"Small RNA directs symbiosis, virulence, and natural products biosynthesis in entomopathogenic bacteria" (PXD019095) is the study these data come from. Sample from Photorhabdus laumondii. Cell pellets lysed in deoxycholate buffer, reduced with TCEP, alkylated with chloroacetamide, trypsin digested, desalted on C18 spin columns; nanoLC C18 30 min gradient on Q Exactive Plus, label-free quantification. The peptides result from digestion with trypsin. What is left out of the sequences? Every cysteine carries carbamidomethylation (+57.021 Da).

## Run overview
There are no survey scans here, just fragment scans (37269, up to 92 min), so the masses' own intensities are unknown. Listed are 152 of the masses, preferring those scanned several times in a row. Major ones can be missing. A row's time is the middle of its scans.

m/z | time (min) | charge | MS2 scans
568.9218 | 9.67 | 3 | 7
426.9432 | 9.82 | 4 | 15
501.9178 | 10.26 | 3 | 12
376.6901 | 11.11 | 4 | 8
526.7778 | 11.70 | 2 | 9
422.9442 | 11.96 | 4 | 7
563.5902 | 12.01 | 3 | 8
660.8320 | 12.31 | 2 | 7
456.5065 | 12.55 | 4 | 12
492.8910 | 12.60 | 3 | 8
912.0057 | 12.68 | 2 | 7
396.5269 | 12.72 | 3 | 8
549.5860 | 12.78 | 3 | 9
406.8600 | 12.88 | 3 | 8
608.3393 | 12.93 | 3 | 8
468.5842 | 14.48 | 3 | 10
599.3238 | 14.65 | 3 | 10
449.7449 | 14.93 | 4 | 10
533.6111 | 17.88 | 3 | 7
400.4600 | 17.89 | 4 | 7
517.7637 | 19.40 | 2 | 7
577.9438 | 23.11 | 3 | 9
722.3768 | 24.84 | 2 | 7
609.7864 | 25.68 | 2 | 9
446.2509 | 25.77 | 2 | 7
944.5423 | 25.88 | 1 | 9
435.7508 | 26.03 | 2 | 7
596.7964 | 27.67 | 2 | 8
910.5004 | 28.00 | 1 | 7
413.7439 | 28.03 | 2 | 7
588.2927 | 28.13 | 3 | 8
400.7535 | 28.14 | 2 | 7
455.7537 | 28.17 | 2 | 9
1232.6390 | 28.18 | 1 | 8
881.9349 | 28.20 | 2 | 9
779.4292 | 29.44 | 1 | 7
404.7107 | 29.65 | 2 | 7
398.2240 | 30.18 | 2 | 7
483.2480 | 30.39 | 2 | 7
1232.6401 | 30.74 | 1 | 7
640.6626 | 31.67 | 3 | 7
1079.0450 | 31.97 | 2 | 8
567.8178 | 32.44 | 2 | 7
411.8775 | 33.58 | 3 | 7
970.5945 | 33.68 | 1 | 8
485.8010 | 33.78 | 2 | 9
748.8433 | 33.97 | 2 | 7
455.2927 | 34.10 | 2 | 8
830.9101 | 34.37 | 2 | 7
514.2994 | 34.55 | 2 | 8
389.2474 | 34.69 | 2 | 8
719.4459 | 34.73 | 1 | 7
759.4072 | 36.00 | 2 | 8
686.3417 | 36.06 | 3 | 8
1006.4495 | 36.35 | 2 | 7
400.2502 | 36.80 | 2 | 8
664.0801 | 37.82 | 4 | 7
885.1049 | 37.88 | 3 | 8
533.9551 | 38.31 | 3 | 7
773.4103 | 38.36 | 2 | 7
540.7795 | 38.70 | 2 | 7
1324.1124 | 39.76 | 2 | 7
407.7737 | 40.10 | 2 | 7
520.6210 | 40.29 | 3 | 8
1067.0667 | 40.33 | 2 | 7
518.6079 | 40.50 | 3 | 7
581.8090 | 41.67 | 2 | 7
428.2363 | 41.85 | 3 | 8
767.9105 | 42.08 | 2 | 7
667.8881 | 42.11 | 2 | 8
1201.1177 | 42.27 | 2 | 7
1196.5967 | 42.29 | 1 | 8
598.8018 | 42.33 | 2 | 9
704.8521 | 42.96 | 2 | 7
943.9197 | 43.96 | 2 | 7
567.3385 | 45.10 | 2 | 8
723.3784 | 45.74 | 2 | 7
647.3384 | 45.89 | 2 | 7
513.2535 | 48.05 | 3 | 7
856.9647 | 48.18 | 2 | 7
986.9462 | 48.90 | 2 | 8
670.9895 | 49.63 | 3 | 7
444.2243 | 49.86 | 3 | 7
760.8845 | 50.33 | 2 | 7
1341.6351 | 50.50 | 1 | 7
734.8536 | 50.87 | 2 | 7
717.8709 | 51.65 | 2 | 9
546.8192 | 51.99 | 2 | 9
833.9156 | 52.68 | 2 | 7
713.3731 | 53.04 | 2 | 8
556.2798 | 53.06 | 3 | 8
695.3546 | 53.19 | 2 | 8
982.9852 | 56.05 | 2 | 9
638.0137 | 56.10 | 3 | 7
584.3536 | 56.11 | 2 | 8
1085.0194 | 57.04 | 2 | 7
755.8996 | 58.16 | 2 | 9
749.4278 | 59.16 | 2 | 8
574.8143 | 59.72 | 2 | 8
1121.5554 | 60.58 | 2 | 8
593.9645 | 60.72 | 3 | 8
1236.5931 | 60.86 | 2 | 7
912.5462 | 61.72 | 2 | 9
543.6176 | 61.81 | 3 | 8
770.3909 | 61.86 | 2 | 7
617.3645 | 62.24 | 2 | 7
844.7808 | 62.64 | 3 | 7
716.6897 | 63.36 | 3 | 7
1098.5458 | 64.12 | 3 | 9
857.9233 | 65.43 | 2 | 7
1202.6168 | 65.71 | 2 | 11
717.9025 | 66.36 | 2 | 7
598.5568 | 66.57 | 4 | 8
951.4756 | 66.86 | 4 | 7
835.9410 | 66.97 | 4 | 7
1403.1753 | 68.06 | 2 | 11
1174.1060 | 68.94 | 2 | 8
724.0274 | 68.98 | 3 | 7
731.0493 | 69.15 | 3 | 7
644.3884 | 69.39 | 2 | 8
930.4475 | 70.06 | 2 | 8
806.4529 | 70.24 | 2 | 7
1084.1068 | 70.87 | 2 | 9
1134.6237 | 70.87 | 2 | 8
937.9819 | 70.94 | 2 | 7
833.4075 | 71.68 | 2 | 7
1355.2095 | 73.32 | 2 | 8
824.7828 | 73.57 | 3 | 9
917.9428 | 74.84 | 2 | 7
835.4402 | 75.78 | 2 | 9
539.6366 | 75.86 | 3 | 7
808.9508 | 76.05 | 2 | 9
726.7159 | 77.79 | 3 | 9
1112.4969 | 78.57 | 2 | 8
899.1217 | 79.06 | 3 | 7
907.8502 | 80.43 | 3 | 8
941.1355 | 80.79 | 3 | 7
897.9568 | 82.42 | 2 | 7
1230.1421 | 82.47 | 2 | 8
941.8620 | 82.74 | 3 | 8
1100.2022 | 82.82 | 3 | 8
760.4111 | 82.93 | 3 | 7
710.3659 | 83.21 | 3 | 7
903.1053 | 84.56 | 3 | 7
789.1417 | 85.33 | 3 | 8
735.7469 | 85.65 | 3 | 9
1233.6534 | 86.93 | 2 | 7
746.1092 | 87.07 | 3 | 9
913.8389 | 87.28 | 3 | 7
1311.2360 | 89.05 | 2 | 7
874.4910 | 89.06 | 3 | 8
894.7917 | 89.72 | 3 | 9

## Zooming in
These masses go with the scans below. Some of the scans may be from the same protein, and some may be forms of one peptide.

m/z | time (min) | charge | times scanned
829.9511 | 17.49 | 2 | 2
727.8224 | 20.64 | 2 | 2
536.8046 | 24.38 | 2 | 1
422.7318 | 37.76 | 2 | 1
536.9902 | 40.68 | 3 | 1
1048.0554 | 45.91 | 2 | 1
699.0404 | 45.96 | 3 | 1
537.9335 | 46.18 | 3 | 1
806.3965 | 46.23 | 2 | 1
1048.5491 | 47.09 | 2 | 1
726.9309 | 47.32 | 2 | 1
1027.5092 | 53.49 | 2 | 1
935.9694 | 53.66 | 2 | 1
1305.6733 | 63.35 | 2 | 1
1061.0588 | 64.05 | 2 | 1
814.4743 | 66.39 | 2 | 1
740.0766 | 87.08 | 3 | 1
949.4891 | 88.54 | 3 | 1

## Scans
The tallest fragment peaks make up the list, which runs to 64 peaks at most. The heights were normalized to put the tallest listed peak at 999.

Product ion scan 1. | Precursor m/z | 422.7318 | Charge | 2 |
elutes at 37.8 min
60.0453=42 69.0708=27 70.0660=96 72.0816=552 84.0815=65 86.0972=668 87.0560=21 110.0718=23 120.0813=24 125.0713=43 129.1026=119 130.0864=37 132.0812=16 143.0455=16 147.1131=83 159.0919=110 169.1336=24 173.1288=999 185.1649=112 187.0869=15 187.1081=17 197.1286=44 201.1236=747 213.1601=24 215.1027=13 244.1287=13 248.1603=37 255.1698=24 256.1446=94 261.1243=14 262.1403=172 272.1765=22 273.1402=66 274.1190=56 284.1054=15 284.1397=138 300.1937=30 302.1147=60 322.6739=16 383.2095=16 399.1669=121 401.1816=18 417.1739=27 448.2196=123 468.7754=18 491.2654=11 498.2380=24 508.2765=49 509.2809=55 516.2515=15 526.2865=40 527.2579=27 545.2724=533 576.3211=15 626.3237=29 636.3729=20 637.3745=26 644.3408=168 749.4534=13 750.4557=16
Assigned peaks:
| m/z | ion |
|---|---|
| 147.11 | y1 |
| 262.14 | y2 |
| 448.22 | y3 |
| 545.27 | y4 |
| 273.14 | y4^2 |
| 644.34 | y5 |
| 322.67 | y5^2 |
| 201.12 | b2 |
| 300.19 | b3 |
| 129.10 | y1-18 |
| 130.09 | y1-17 |
| 244.13 | y2-18 |
| 527.26 | y4-18 |
| 60.05 | a1 |
| 173.13 | a2 |
| 169.13 | int VP-28 |
| 185.16 | int LV-28 |
| 197.13 | int VP |
| 213.16 | int LV |
| 256.14 | int PW-28 |
| 274.12 | int WD-28 |
| 284.14 | int PW |
| 302.11 | int WD |
| 383.21 | int VPW |
| 399.17 | int PWD |
| 498.24 | int VPWD |
| 70.07 | immonium P |
| 72.08 | immonium V |
| 84.08 | immonium K-17 |
| 86.10 | immonium L/I |
| 159.09 | immonium W |
Interpretation: SLVPWDK [99%]

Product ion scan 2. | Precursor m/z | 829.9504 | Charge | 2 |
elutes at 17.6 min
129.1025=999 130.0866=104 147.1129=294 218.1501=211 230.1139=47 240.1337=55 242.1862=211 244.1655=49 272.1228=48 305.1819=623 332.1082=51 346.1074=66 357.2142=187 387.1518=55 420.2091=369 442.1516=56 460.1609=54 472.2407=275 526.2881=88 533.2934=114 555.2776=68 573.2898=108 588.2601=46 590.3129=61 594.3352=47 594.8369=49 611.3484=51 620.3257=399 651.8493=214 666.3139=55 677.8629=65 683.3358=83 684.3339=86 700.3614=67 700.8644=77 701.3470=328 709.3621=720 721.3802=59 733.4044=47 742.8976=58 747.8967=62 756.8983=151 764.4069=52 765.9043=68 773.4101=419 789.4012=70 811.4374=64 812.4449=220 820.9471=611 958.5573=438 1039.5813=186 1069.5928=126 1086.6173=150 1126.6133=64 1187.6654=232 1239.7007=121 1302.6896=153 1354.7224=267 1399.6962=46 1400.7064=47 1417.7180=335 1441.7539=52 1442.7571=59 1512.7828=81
Assigned peaks:
| m/z | ion |
|---|---|
| 147.11 | y1 |
| 218.15 | y2 |
| 305.18 | y3 |
| 420.21 | y4 |
| 533.29 | y5 |
| 620.33 | y6 |
| 733.40 | y7 |
| 958.56 | y9 |
| 1086.62 | y10 |
| 1187.67 | y11 |
| 594.34 | y11^2 |
| 1302.69 | y12 |
| 651.85 | y12^2 |
| 1417.72 | y13 |
| 709.36 | y13^2 |
| 773.41 | y14^2 |
| 242.19 | b2 |
| 357.21 | b3 |
| 472.24 | b4 |
| 573.29 | b5 |
| 701.35 | b6 |
| 1039.58 | b9 |
| 1126.61 | b10 |
| 1239.70 | b11 |
| 1354.72 | b12 |
| 677.86 | b12^2 |
| 1441.75 | b13 |
| 721.38 | b13^2 |
| 1512.78 | b14 |
| 756.90 | b14^2 |
| 129.10 | y1-18 |
| 130.09 | y1-17 |
| 1069.59 | y10-17 |
| 1399.70 | y13-18 |
| 700.36 | y13-18^2 |
| 764.41 | y14-18^2 |
| 555.28 | b5-18 |
| 683.34 | b6-18 |
| 811.44 | b7-18 |
| 611.35 | b11-18^2 |
| 747.90 | b14-18^2 |
| 820.95 | p-18^2 |
| 230.11 | int TQ |
| 332.11 | int DDT |
| 460.16 | int DDTQ |
| 526.29 | int PISID |
| 594.84 | y11^2 isotope |
| 700.86 | y13-18^2 isotope |
| 1400.71 | y13-18 isotope |
| 1442.76 | b13 isotope |
Interpretation: LKDDTQKPISIDSAK [98%]

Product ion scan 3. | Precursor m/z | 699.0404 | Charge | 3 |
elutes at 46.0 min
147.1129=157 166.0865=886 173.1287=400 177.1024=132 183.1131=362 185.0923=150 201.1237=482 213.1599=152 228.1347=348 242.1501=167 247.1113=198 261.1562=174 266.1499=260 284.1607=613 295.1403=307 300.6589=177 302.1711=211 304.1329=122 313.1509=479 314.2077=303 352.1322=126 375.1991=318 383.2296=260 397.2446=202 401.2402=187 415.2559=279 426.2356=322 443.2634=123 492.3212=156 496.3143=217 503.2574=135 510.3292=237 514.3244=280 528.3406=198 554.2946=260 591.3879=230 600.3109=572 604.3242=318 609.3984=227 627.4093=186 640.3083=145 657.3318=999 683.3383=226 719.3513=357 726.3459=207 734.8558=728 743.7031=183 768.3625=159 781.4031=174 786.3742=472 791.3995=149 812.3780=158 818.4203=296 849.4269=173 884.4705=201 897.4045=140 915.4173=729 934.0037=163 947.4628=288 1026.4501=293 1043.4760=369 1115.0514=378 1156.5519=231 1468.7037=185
Assigned peaks:
| m/z | ion |
|---|---|
| 147.11 | y1 |
| 261.16 | y2 |
| 375.20 | y3 |
| 503.26 | y5 |
| 600.31 | y6 |
| 300.66 | y6^2 |
| 657.33 | y7 |
| 786.37 | y8 |
| 915.42 | y9 |
| 1043.48 | y10 |
| 1156.55 | y11 |
| 1468.70 | y14 |
| 734.86 | y14^2 |
| 791.40 | y15^2 |
| 201.12 | b2 |
| 302.17 | b3 |
| 401.24 | b4 |
| 514.32 | b5 |
| 627.41 | b6 |
| 640.31 | y7-17 |
| 768.36 | y8-18 |
| 897.40 | y9-18 |
| 1026.45 | y10-17 |
| 726.35 | y14-17^2 |
| 183.11 | b2-18 |
| 284.16 | b3-18 |
| 383.23 | b4-18 |
| 496.31 | b5-18 |
| 609.40 | b6-18 |
| 173.13 | a2 |
| 185.09 | int PS |
| 213.16 | int VL |
| 242.15 | int QL |
| 295.14 | int PSQ-18 |
| 313.15 | int PSQ |
| 314.21 | int TVL |
| 415.26 | int TTVL |
| 426.24 | int LPSQ |
| 554.29 | int PSQLQ |
| 683.34 | int PSQLQE |
Interpretation: VTTVLLPSQLQEEGPGANNK [99%]

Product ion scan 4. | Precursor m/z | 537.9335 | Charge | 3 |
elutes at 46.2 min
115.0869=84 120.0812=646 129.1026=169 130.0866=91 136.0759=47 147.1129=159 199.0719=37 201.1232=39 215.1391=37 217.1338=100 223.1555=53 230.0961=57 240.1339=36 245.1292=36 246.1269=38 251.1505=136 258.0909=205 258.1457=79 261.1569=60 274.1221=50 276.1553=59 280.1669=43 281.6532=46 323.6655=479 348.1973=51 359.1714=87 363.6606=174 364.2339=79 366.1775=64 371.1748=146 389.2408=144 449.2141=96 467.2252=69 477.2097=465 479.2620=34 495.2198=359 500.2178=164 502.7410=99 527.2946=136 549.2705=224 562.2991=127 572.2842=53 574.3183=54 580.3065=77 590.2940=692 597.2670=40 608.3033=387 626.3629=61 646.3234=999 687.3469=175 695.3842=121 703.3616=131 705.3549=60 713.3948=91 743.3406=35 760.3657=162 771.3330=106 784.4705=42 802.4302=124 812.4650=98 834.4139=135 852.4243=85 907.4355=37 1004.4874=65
Assigned peaks:
| m/z | ion |
|---|---|
| 147.11 | y1 |
| 276.16 | y2 |
| 389.24 | y3 |
| 549.27 | y4 |
| 646.32 | y5 |
| 323.67 | y5^2 |
| 760.37 | y6 |
| 907.44 | y7 |
| 1004.49 | y8 |
| 495.22 | b4 |
| 608.30 | b5 |
| 705.35 | b6 |
| 852.42 | b7 |
| 129.10 | y1-18 |
| 130.09 | y1-17 |
| 258.15 | y2-18 |
| 743.34 | y6-17 |
| 477.21 | b4-18 |
| 590.29 | b5-18 |
| 687.35 | b6-18 |
| 834.41 | b7-18 |
| 467.23 | a4 |
| 580.31 | a5 |
| 217.13 | int PF-28 |
| 223.16 | int IH-28 |
| 230.10 | int PC-28 |
| 245.13 | int PF |
| 246.13 | int CL-28 |
| 251.15 | int IH |
| 258.09 | int PC |
| 274.12 | int CL |
| 348.20 | int HIP |
| 359.17 | int PFN |
| 364.23 | int IHI |
| 366.18 | int DIH |
| 371.17 | int PCL |
| 479.26 | int DIHI |
| 500.22 | int PCLE |
| 120.08 | immonium F |
Interpretation: EDIHIPFNPCLEK [99%]
Another precursor seems to contribute: RGEIAVSVVEEAINK (3+), giving y2 261.16, b5 527.29, y5 574.32, b6 626.36, y6 703.36, b7 713.39, y7 802.43, b8 812.47

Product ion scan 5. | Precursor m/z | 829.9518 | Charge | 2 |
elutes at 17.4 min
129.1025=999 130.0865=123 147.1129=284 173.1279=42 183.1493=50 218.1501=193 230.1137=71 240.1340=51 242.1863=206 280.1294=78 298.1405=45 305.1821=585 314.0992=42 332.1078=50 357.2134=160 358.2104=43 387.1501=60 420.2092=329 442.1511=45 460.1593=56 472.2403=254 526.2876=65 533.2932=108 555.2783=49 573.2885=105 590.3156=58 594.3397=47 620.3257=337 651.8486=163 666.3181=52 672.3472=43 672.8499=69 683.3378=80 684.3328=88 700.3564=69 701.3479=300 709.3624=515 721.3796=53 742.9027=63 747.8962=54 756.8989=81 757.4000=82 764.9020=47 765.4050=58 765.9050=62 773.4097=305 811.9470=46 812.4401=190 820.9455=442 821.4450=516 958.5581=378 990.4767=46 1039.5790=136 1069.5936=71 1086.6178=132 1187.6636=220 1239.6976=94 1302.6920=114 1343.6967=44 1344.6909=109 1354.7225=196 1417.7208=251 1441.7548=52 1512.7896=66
The same precursor as scan 2 and at about the same time. Shared peaks include that scan's y10, y11, y11^2, y12, y12^2, y13, y13^2 and y14^2.
Assigned peaks:
| m/z | ion |
|---|---|
| 147.11 | y1 |
| 218.15 | y2 |
| 305.18 | y3 |
| 420.21 | y4 |
| 533.29 | y5 |
| 620.33 | y6 |
| 958.56 | y9 |
| 1086.62 | y10 |
| 1187.66 | y11 |
| 594.34 | y11^2 |
| 1302.69 | y12 |
| 651.85 | y12^2 |
| 1417.72 | y13 |
| 709.36 | y13^2 |
| 773.41 | y14^2 |
| 242.19 | b2 |
| 357.21 | b3 |
| 472.24 | b4 |
| 573.29 | b5 |
| 701.35 | b6 |
| 1039.58 | b9 |
| 1239.70 | b11 |
| 1354.72 | b12 |
| 1441.75 | b13 |
| 721.38 | b13^2 |
| 1512.79 | b14 |
| 756.90 | b14^2 |
| 129.10 | y1-18 |
| 130.09 | y1-17 |
| 1069.59 | y10-17 |
| 700.36 | y13-18^2 |
| 764.90 | y14-17^2 |
| 555.28 | b5-18 |
| 683.34 | b6-18 |
| 747.90 | b14-18^2 |
| 820.95 | p-18^2 |
| 821.45 | p-17^2 |
| 230.11 | int TQ |
| 314.10 | int DDT-18 |
| 332.11 | int DDT |
| 358.21 | int TQK |
| 526.29 | int PISID |
| 757.40 | b14^2 isotope |
| 765.41 | y14-17^2 isotope |
| 765.91 | y14-17^2 2nd isotope |
Interpretation: LKDDTQKPISIDSAK [98%]

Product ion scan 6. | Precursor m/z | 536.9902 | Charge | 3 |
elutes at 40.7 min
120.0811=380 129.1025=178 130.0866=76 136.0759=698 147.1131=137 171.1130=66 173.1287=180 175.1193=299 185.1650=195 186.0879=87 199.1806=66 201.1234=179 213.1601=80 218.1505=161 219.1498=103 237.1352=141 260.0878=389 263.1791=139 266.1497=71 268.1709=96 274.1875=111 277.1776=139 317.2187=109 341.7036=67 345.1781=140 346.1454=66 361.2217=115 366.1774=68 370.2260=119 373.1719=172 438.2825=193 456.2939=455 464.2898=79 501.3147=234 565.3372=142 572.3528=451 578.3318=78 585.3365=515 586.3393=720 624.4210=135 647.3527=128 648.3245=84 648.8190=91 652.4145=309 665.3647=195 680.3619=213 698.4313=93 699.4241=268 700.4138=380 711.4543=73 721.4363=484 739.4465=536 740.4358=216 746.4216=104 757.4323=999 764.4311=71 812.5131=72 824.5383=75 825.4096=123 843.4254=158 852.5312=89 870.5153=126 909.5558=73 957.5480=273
Assigned peaks:
| m/z | ion |
|---|---|
| 175.12 | y1 |
| 274.19 | y2 |
| 501.31 | y4 |
| 572.35 | y5 |
| 700.41 | y6 |
| 757.43 | y7 |
| 870.52 | y8 |
| 957.55 | y9 |
| 456.29 | b4 |
| 277.18 | b5^2 |
| 652.41 | b6 |
| 739.45 | b7 |
| 370.23 | b7^2 |
| 852.53 | b8 |
| 909.56 | b9 |
| 438.28 | b4-18 |
| 268.17 | b5-18^2 |
| 721.44 | b7-18 |
| 361.22 | b7-18^2 |
| 624.42 | a6 |
| 711.45 | a7 |
| 824.54 | a8 |
| 171.11 | int LG |
| 173.13 | int SL-28 |
| 186.09 | int GQ |
| 201.12 | int SL |
Interpretation: RLVSPVSLGQANIVR [99%]
Another precursor seems to contribute: VLVHESVYDTFVAK (3+), giving y1 147.11, b2 213.16, y2 218.15, y3 317.22, y4 464.29, y5 565.34, b5 578.33, b6 665.36, y6 680.36, b7 764.43, y7 843.43

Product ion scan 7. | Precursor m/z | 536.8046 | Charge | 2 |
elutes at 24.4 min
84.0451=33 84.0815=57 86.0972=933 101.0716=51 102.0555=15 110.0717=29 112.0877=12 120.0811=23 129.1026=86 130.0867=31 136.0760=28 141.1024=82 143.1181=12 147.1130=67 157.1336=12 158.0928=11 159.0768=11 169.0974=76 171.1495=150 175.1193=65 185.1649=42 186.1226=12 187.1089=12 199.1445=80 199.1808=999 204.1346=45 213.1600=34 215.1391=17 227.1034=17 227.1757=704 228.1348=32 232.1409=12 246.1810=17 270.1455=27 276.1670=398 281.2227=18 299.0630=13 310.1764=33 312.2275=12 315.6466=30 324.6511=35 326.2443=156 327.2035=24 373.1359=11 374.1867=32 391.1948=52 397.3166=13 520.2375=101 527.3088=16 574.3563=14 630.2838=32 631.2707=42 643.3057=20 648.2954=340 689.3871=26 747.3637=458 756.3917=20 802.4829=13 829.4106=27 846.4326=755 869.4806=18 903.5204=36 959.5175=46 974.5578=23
Assigned peaks:
| m/z | ion |
|---|---|
| 175.12 | y1 |
| 276.17 | y2 |
| 391.19 | y3 |
| 520.24 | y4 |
| 648.30 | y5 |
| 324.65 | y5^2 |
| 747.36 | y6 |
| 374.19 | y6^2 |
| 846.43 | y7 |
| 959.52 | y8 |
| 227.18 | b2 |
| 326.24 | b3 |
| 158.09 | y1-17 |
| 630.28 | y5-18 |
| 631.27 | y5-17 |
| 315.65 | y5-18^2 |
| 829.41 | y7-17 |
| 199.18 | a2 |
| 171.15 | int VV-28 |
| 185.16 | int IV-28 |
| 199.14 | int VV |
| 213.16 | int IV |
| 228.13 | int VQ |
| 312.23 | int IVV |
| 327.20 | int VVQ |
| 373.14 | int QED |
| 84.05 | immonium E-18 |
| 86.10 | immonium L/I |
| 101.07 | immonium Q |
| 102.06 | immonium E |
| 112.09 | immonium R-17 |
Interpretation: LIVVQEDTR [99%]

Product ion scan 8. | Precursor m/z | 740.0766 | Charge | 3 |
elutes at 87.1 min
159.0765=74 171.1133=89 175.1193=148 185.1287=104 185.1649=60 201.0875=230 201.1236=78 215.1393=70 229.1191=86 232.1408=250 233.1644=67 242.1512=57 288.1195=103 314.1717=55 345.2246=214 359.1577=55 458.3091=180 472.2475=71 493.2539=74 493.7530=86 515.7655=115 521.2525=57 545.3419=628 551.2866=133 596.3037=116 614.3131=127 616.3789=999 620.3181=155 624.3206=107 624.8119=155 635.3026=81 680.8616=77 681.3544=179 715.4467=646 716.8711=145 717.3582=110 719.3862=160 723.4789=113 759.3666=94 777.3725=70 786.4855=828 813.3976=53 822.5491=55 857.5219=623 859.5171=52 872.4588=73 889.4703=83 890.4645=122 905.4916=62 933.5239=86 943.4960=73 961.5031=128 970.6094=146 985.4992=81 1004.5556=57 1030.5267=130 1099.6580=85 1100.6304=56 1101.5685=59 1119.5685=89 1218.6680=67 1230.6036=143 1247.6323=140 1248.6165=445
Assigned peaks: none made
Interpretation: unassigned

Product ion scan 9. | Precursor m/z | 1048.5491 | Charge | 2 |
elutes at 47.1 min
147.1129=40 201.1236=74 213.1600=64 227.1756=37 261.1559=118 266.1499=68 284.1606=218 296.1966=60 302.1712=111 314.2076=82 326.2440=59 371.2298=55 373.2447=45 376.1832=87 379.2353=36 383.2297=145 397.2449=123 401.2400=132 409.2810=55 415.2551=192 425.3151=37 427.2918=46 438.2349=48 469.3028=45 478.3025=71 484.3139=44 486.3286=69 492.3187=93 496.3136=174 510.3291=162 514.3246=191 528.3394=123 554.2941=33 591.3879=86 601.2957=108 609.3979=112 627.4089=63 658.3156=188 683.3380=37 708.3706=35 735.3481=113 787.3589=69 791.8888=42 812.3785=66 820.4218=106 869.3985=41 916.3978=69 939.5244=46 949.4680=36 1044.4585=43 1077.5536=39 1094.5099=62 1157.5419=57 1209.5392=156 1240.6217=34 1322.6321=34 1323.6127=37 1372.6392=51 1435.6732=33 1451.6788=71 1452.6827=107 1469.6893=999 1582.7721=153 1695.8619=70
Against scan 3, this peptide measures about 0.98 Da heavier. Recurring here: scan 3's b2, b3, b4, b5, b6, y1 and y2. Moved by the same mass: scan 3's y3 to 376.18, y6 to 601.30, y7 to 658.32, y8 to 787.36, y9 to 916.40.
Assigned peaks:
| m/z | ion |
|---|---|
| 147.11 | y1 |
| 261.16 | y2 |
| 376.18 | y3 |
| 601.30 | y6 |
| 658.32 | y7 |
| 787.36 | y8 |
| 916.40 | y9 |
| 1044.46 | y10 |
| 1157.54 | y11 |
| 1372.64 | y13 |
| 1469.69 | y14 |
| 735.35 | y14^2 |
| 1582.77 | y15 |
| 791.89 | y15^2 |
| 1695.86 | y16 |
| 201.12 | b2 |
| 302.17 | b3 |
| 401.24 | b4 |
| 514.32 | b5 |
| 627.41 | b6 |
| 1451.68 | y14-18 |
| 284.16 | b3-18 |
| 383.23 | b4-18 |
| 496.31 | b5-18 |
| 609.40 | b6-18 |
| 373.24 | a4 |
| 486.33 | a5 |
| 213.16 | int VL |
| 227.18 | int LL |
| 296.20 | int TVL-18 |
| 314.21 | int TVL |
| 326.24 | int VLL |
| 415.26 | int TTVL |
| 427.29 | int TVLL |
| 554.29 | int PSQLQ |
| 683.34 | int PSQLQE |
| 1452.68 | y14-18 isotope |
Interpretation: VTTVLLPSQLQEEGPGAN[+0.9840]NK [90%]; alternatively VTTVLLPSQLQEEGPGANN[+0.9840]K [10%]
Too few site-determining ions to place the modification firmly.

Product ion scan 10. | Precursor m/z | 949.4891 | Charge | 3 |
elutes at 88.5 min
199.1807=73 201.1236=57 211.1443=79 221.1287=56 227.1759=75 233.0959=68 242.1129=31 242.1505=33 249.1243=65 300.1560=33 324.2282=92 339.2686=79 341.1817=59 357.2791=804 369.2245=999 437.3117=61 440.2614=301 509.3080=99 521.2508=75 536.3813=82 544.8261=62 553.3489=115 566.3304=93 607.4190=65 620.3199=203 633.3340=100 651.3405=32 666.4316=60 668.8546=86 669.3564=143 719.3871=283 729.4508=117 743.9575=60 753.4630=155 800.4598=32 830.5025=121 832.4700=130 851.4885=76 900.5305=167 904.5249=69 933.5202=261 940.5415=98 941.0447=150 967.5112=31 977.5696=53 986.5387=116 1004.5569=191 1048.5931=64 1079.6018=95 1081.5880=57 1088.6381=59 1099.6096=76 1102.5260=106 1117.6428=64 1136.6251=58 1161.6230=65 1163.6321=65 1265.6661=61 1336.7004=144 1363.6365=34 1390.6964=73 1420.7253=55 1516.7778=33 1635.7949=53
Assigned peaks:
| m/z | ion |
|---|---|
| 369.22 | y3 |
| 440.26 | y4 |
| 553.35 | y5 |
| 666.43 | y6 |
| 753.46 | y7 |
| 900.53 | y8 |
| 1161.62 | y10 |
| 1390.70 | y12 |
| 800.46 | b9 |
| 986.54 | b11 |
| 1099.61 | b12 |
| 242.11 | b3-18 |
| 341.18 | b4-18 |
| 669.36 | b8-18 |
| 1081.59 | b12-18 |
| 300.16 | int IAD |
Interpretation: TASVGASIIADILDENDNFFSLLAPPR [90%]

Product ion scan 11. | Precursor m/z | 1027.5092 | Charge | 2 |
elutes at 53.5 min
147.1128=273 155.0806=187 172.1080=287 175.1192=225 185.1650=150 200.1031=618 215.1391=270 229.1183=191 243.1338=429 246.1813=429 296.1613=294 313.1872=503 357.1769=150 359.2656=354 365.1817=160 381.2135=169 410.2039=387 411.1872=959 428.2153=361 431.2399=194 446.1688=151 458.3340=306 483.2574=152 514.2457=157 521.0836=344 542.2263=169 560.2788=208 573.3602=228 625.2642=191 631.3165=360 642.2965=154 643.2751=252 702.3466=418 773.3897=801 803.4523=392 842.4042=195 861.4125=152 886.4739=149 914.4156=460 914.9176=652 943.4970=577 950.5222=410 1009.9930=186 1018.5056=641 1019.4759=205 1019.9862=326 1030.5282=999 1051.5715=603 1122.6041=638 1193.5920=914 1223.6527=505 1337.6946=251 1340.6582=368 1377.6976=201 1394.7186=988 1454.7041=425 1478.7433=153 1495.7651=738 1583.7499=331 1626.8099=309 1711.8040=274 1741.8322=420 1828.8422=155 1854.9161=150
Assigned peaks:
| m/z | ion |
|---|---|
| 147.11 | y1 |
| 246.18 | y2 |
| 359.27 | y3 |
| 458.33 | y4 |
| 573.36 | y5 |
| 803.45 | y7 |
| 950.52 | y8 |
| 1051.57 | y9 |
| 1122.60 | y10 |
| 1223.65 | y11 |
| 1337.69 | y12 |
| 1394.72 | y13 |
| 1495.77 | y14 |
| 1626.81 | y15 |
| 1741.83 | y16 |
| 1854.92 | y17 |
| 200.10 | b2 |
| 313.19 | b3 |
| 428.22 | b4 |
| 1377.70 | y13-17 |
| 1478.74 | y14-17 |
| 296.16 | b3-17 |
| 410.20 | b4-18 |
| 411.19 | b4-17 |
| 542.23 | b5-17 |
| 642.30 | b6-18 |
| 643.28 | b6-17 |
| 172.11 | a2 |
| 1018.51 | p-18^2 |
| 229.12 | int LD |
Interpretation: QALDMTGNTATFTEDVIVK [99%]
Another precursor seems to contribute: ELVGAENFYSGIAAAEQQR (2+), giving y1 175.12, b2 243.13, y3 431.24, y4 560.28, y5 631.32, y6 702.35, y7 773.39, y8 886.47, y9 943.50, y10 1030.53, y11 1193.59, y12 1340.66, y13 1454.70, y14 1583.75, y16 1711.80

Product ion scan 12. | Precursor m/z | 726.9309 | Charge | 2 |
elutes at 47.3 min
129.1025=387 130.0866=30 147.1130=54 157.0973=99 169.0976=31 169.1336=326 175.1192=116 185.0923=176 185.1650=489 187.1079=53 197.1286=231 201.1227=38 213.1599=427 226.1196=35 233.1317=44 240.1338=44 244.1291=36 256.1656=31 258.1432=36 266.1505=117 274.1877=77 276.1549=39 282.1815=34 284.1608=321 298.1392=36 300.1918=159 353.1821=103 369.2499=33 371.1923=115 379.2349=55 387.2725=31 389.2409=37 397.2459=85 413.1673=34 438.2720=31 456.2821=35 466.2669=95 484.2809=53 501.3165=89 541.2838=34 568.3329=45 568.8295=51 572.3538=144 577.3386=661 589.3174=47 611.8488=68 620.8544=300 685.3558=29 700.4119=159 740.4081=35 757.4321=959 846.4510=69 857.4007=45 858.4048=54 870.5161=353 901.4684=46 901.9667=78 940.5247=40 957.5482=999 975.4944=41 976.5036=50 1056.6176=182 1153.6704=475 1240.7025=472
Relative to scan 6, this peptide measures about 156.10 Da lighter. Shared peaks include that scan's y1, y2, y4, y5, y6, y7, y8 and y9. Shifted by that mass: scan 6's b4 to 300.19 (b3 here).
Assigned peaks:
| m/z | ion |
|---|---|
| 175.12 | y1 |
| 274.19 | y2 |
| 387.27 | y3 |
| 501.32 | y4 |
| 572.35 | y5 |
| 700.41 | y6 |
| 757.43 | y7 |
| 870.52 | y8 |
| 957.55 | y9 |
| 1056.62 | y10 |
| 1153.67 | y11 |
| 577.34 | y11^2 |
| 1240.70 | y12 |
| 620.85 | y12^2 |
| 213.16 | b2 |
| 300.19 | b3 |
| 397.25 | b4 |
| 740.41 | y7-17 |
| 940.52 | y9-17 |
| 568.33 | y11-18^2 |
| 568.83 | y11-17^2 |
| 611.85 | y12-18^2 |
| 282.18 | b3-18 |
| 379.23 | b4-18 |
| 185.17 | a2 |
| 369.25 | a4 |
| 157.10 | int SP-28 |
| 169.10 | int VS-18 |
| 169.13 | int PV-28 |
| 185.09 | int SP |
| 187.11 | int VS |
| 197.13 | int PV |
| 201.12 | int SL |
| 240.13 | int SLG-18 |
| 258.14 | int SLG |
| 266.15 | int VSP-18 |
| 284.16 | int VSP |
| 371.19 | int SPVS |
Interpretation: LVSPVSLGQANIVR [99%]

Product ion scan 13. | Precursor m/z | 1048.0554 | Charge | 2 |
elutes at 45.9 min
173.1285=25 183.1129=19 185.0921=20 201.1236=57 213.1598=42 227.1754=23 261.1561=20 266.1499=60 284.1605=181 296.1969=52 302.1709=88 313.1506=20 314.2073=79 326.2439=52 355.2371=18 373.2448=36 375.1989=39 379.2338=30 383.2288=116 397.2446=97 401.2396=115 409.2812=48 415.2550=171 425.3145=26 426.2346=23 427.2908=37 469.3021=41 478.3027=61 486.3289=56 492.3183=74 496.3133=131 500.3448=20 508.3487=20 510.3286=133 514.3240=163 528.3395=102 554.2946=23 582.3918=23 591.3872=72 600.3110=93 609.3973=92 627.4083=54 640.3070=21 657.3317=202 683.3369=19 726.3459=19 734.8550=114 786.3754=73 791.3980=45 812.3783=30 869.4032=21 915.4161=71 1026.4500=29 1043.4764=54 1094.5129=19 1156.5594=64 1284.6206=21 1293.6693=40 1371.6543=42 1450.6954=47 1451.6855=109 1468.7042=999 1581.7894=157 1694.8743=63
Same neutral mass as scan 3, at another charge and at about the same time. Recurring here: that scan's y7, y8, y9, y10, y11, y14, y14^2 and y15^2.
Assigned peaks:
| m/z | ion |
|---|---|
| 261.16 | y2 |
| 375.20 | y3 |
| 600.31 | y6 |
| 657.33 | y7 |
| 786.38 | y8 |
| 915.42 | y9 |
| 1043.48 | y10 |
| 1156.56 | y11 |
| 1284.62 | y12 |
| 1371.65 | y13 |
| 1468.70 | y14 |
| 734.86 | y14^2 |
| 1581.79 | y15 |
| 791.40 | y15^2 |
| 1694.87 | y16 |
| 201.12 | b2 |
| 302.17 | b3 |
| 401.24 | b4 |
| 514.32 | b5 |
| 627.41 | b6 |
| 640.31 | y7-17 |
| 1026.45 | y10-17 |
| 1450.70 | y14-18 |
| 1451.69 | y14-17 |
| 726.35 | y14-17^2 |
| 183.11 | b2-18 |
| 284.16 | b3-18 |
| 383.23 | b4-18 |
| 496.31 | b5-18 |
| 609.40 | b6-18 |
| 173.13 | a2 |
| 373.24 | a4 |
| 486.33 | a5 |
| 185.09 | int PS |
| 213.16 | int VL |
| 227.18 | int LL |
| 296.20 | int TVL-18 |
| 313.15 | int PSQ |
| 314.21 | int TVL |
| 326.24 | int VLL |
| 415.26 | int TTVL |
| 426.23 | int LPSQ |
| 427.29 | int TVLL |
| 554.29 | int PSQLQ |
| 683.34 | int PSQLQE |
Interpretation: VTTVLLPSQLQEEGPGANNK [99%]

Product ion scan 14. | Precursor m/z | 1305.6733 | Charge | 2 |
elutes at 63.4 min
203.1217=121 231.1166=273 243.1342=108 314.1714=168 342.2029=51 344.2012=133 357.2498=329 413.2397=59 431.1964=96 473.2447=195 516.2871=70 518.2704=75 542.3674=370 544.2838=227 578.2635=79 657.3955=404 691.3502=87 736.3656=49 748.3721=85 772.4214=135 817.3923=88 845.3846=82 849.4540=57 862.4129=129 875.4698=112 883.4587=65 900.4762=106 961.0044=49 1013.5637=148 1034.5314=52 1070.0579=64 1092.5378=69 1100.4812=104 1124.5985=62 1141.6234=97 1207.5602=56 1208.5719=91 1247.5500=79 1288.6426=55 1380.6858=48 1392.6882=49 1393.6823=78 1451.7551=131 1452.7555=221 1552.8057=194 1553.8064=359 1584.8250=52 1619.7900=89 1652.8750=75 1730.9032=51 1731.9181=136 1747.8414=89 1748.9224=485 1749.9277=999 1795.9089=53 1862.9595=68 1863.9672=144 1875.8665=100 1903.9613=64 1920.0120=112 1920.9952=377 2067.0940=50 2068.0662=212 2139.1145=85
Assigned peaks:
| m/z | ion |
|---|---|
| 357.25 | y3 |
| 542.37 | y5 |
| 657.40 | y6 |
| 772.42 | y7 |
| 900.48 | y8 |
| 1013.56 | y9 |
| 1141.62 | y10 |
| 1451.76 | y12 |
| 1552.81 | y13 |
| 1748.92 | y15 |
| 1862.96 | y16 |
| 231.12 | b2 |
| 344.20 | b3 |
| 473.24 | b4 |
| 544.28 | b5 |
| 691.35 | b6 |
| 748.37 | b7 |
| 862.41 | b8 |
| 883.46 | y8-17 |
| 1124.60 | y10-17 |
| 1730.90 | y15-18 |
| 845.38 | b8-17 |
| 1288.64 | b12-18 |
| 203.12 | a2 |
| 516.29 | a5 |
| 243.13 | int IE |
| 314.17 | int IEA |
| 342.20 | int VIE |
| 413.24 | int VIEA |
| 736.37 | int PVTFYQ |
| 1452.76 | y12 isotope |
| 1553.81 | y13 isotope |
| 1749.93 | y15 isotope |
| 1863.97 | y16 isotope |
Interpretation: MVIEAFGNPVTFYQLQDN[+0.9840]GKPIK [99%]

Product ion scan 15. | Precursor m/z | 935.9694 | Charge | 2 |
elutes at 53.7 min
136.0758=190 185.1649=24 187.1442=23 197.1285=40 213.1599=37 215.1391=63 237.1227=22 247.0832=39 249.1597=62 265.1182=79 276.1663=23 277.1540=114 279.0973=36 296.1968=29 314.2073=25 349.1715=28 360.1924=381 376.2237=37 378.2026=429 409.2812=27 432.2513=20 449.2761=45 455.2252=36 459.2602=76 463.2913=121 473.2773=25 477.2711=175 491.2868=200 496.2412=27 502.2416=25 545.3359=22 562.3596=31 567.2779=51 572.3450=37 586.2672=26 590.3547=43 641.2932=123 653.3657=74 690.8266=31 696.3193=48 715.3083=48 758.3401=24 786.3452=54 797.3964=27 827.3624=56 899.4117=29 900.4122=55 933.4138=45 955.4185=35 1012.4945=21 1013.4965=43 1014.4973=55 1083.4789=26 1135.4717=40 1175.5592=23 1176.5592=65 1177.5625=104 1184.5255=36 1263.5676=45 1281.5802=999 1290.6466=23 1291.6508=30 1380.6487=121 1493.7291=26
Assigned peaks:
| m/z | ion |
|---|---|
| 349.17 | y3 |
| 496.24 | y4 |
| 567.28 | y5 |
| 696.32 | y6 |
| 827.36 | y7 |
| 955.42 | y8 |
| 1083.48 | y9 |
| 1184.53 | y10 |
| 1281.58 | y11 |
| 641.29 | y11^2 |
| 1380.65 | y12 |
| 690.83 | y12^2 |
| 1493.73 | y13 |
| 215.14 | b2 |
| 378.20 | b3 |
| 491.29 | b4 |
| 590.35 | b5 |
| 1263.57 | y11-18 |
| 197.13 | b2-18 |
| 360.19 | b3-18 |
| 473.28 | b4-18 |
| 572.35 | b5-18 |
| 187.14 | a2 |
| 463.29 | a4 |
| 562.36 | a5 |
| 185.16 | int LV-28 |
| 213.16 | int LV |
| 237.12 | int TY-28 |
| 249.16 | int YL-28 |
| 265.12 | int TY |
| 277.15 | int YL |
| 376.22 | int YLV |
| 455.23 | int PTQQ |
| 477.27 | int TYLV |
| 586.27 | int PTQQM |
| 715.31 | int PTQQME |
| 136.08 | immonium Y |
Interpretation: ITYLVPTQQMEAFSDK [99%]

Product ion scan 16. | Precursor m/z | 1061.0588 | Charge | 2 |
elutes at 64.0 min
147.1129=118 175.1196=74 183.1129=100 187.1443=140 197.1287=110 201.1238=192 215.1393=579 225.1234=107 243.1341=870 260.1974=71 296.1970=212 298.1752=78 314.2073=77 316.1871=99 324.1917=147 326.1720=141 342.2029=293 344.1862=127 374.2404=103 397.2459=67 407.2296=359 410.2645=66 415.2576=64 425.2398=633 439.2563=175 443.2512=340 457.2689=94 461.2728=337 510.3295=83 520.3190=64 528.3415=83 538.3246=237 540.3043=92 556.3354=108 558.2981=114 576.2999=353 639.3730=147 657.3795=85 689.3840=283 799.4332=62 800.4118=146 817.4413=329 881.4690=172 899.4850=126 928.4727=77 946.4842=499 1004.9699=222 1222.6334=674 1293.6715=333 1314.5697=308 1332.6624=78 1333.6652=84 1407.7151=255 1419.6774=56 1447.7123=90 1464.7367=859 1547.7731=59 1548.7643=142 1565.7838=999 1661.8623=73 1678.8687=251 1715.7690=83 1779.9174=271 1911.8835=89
Assigned peaks:
| m/z | ion |
|---|---|
| 147.11 | y1 |
| 260.20 | y2 |
| 374.24 | y3 |
| 461.27 | y4 |
| 576.30 | y5 |
| 689.38 | y6 |
| 817.44 | y7 |
| 946.48 | y8 |
| 1222.63 | y10 |
| 1293.67 | y11 |
| 1407.72 | y12 |
| 1464.74 | y13 |
| 1565.78 | y14 |
| 1678.87 | y15 |
| 1779.92 | y16 |
| 243.13 | b2 |
| 342.20 | b3 |
| 443.25 | b4 |
| 556.34 | b5 |
| 657.38 | b6 |
| 899.49 | b9 |
| 799.43 | y7-18 |
| 800.41 | y7-17 |
| 928.47 | y8-18 |
| 1447.71 | y13-17 |
| 1547.77 | y14-18 |
| 1548.76 | y14-17 |
| 225.12 | b2-18 |
| 324.19 | b3-18 |
| 425.24 | b4-18 |
| 538.32 | b5-18 |
| 639.37 | b6-18 |
| 881.47 | b9-18 |
| 215.14 | a2 |
| 314.21 | a3 |
| 415.26 | a4 |
| 528.34 | a5 |
| 183.11 | int VT-18 |
| 201.12 | int VT |
| 298.18 | int TLT-18 |
| 316.19 | int TLT |
Interpretation: ELVTLTGNAYLEQLDSNIK [99%]

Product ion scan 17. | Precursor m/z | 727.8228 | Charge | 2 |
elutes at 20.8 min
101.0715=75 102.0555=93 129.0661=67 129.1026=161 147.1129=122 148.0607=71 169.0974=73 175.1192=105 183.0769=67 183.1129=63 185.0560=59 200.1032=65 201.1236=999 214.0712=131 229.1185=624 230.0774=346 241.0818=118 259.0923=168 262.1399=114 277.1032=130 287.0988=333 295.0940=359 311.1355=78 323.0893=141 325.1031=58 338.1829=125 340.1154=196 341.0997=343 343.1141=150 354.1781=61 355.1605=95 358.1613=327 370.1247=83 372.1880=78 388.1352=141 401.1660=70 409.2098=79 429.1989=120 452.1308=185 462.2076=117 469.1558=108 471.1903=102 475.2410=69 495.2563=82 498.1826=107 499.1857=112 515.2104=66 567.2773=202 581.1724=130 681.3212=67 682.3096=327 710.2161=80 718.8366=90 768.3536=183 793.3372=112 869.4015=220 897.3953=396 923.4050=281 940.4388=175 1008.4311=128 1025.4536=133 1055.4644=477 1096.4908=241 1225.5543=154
Assigned peaks: none made
Interpretation: no peptide assigned
Several fragments fit a peptide of similar m/z: DLEAQSQDGTFDK (2+), giving y1 147.11, b2 229.12, y2 262.14, b3 358.16, y3 409.21, b4 429.20, y5 567.28, y6 682.31, y8 897.40, y9 1025.45, y10 1096.49

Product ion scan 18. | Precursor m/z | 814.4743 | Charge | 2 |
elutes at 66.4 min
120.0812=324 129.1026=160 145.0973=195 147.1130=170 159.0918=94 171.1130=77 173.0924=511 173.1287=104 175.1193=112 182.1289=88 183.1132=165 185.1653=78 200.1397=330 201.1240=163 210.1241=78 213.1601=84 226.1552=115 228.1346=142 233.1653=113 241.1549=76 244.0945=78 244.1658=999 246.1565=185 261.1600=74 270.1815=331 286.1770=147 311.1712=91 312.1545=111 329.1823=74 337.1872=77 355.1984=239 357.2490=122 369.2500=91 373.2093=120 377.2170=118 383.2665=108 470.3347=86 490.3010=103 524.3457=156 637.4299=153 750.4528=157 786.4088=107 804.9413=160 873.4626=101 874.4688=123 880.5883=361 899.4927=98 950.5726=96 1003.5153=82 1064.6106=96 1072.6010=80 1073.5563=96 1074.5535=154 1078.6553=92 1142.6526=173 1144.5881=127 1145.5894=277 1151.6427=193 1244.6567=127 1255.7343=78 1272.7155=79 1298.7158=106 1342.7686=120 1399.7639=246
Assigned peaks:
| m/z | ion |
|---|---|
| 147.11 | y1 |
| 244.17 | y2 |
| 357.25 | y3 |
| 470.33 | y4 |
| 880.59 | y8 |
| 1142.65 | y10 |
| 1255.73 | y11 |
| 1342.77 | y12 |
| 173.09 | b2 |
| 286.18 | b3 |
| 373.21 | b4 |
| 129.10 | y1-18 |
| 226.16 | y2-18 |
| 383.27 | y7-18^2 |
| 1078.66 | y10-64 |
| 355.20 | b4-18 |
| 145.10 | a2 |
| 524.35 | int PSLIL |
| 637.43 | int PSLILI |
Interpretation: TALSLDM[+15.9949]PSLILIPK [99%]
Another precursor seems to contribute: QVTFSNSIFIITTR (2+), giving y1 175.12, b2 228.13, b3 329.18, y3 377.22, y4 490.30, y6 750.45, y8 950.57, y9 1064.61, y10 1151.64, y11 1298.72, y12 1399.76

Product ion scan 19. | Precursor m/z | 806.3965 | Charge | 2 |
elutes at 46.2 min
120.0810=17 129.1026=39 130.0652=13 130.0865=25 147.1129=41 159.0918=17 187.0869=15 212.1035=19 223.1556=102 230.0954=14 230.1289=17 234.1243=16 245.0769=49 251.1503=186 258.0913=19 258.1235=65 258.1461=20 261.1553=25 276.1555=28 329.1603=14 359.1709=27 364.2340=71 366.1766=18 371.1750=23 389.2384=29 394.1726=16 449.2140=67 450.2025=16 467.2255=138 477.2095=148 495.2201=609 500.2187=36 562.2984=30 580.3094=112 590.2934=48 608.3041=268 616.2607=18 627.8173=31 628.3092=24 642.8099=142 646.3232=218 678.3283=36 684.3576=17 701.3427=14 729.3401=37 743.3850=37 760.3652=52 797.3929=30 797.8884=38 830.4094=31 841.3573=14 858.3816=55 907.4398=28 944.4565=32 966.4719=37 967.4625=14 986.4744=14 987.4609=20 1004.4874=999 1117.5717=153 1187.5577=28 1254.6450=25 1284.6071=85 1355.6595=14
Same neutral mass as scan 4, in a different charge state and at about the same time. Recurring here: that scan's b5, y1, y2, y3, y5, y6, y7 and y8.
Assigned peaks:
| m/z | ion |
|---|---|
| 147.11 | y1 |
| 276.16 | y2 |
| 389.24 | y3 |
| 646.32 | y5 |
| 760.37 | y6 |
| 907.44 | y7 |
| 1004.49 | y8 |
| 1117.57 | y9 |
| 627.82 | y10^2 |
| 684.36 | y11^2 |
| 245.08 | b2 |
| 495.22 | b4 |
| 608.30 | b5 |
| 966.47 | b8 |
| 129.10 | y1-18 |
| 130.09 | y1-17 |
| 258.15 | y2-18 |
| 628.31 | y5-18 |
| 986.47 | y8-18 |
| 987.46 | y8-17 |
| 477.21 | b4-18 |
| 590.29 | b5-18 |
| 467.23 | a4 |
| 580.31 | a5 |
| 797.39 | p-18^2 |
| 797.89 | p-17^2 |
| 212.10 | int NP |
| 223.16 | int IH-28 |
| 230.10 | int PC-28 |
| 251.15 | int IH |
| 258.09 | int PC |
| 359.17 | int PFN |
| 364.23 | int IHI |
| 366.18 | int DIH |
| 371.18 | int PCL |
| 500.22 | int PCLE |
| 616.26 | int PFNPC |
| 729.34 | int PFNPCL |
| 120.08 | immonium F |
| 967.46 | b8 isotope |
Interpretation: EDIHIPFNPCLEK [99%]

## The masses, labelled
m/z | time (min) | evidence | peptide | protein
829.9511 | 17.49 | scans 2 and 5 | LKDDTQKPISIDSAK | lptA
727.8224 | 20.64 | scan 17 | not assigned | -
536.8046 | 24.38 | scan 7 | LIVVQEDTR | Photorhabdus luminescens subsp. laumondii TTO1 complete genome segment 7/17 (Q7N5R1)
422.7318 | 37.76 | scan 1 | SLVPWDK | Photorhabdus luminescens subsp. laumondii TTO1 complete genome segment 7/17 (Q7N5R1)
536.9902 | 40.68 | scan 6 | RLVSPVSLGQANIVR | Photorhabdus luminescens subsp. laumondii TTO1 complete genome segment 7/17 (Q7N5R1)
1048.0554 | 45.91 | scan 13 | VTTVLLPSQLQEEGPGANNK | lptA
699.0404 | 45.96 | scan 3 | VTTVLLPSQLQEEGPGANNK | lptA
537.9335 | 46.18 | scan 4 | EDIHIPFNPCLEK | Photorhabdus luminescens subsp. laumondii TTO1 complete genome segment 7/17 (Q7N5R1)
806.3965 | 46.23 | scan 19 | EDIHIPFNPCLEK | Photorhabdus luminescens subsp. laumondii TTO1 complete genome segment 7/17 (Q7N5R1)
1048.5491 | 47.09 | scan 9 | VTTVLLPSQLQEEGPGAN[+0.9840]NK (site uncertain) | lptA
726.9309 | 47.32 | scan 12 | LVSPVSLGQANIVR | Photorhabdus luminescens subsp. laumondii TTO1 complete genome segment 7/17 (Q7N5R1)
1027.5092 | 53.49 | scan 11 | QALDMTGNTATFTEDVIVK | lptA
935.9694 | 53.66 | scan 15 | ITYLVPTQQMEAFSDK | lptA
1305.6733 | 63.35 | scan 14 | MVIEAFGNPVTFYQLQDN[+0.9840]GKPIK | lptA
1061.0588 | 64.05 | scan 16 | ELVTLTGNAYLEQLDSNIK | lptA
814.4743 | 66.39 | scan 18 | TALSLDM[+15.9949]PSLILIPK | Photorhabdus luminescens subsp. laumondii TTO1 complete genome segment 7/17 (Q7N5R1)
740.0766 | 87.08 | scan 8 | not assigned | -
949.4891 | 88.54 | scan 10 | TASVGASIIADILDENDNFFSLLAPPR | Photorhabdus luminescens subsp. laumondii TTO1 complete genome segment 7/17 (Q7N5R1)

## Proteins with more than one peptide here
- Scans 1, 4, 6, 7, 10, 12, 18 and 19: 7 peptides of Photorhabdus luminescens subsp. laumondii TTO1 complete genome segment 7/17 (plu1883, Q7N5R1). These scans cover residues 500-514, 524-538, 576-582, 595-630 and 635-647 of its 665 residues.
- Scans 2, 3, 5, 9, 11, 13, 14, 15 and 16: 6 peptides of Lipopolysaccharide export system protein LptA (lptA, A0A6L9JQP2). These scans cover residues 24-57, 80-102, 115-133, 137-152 and 156-175 of its 177 residues.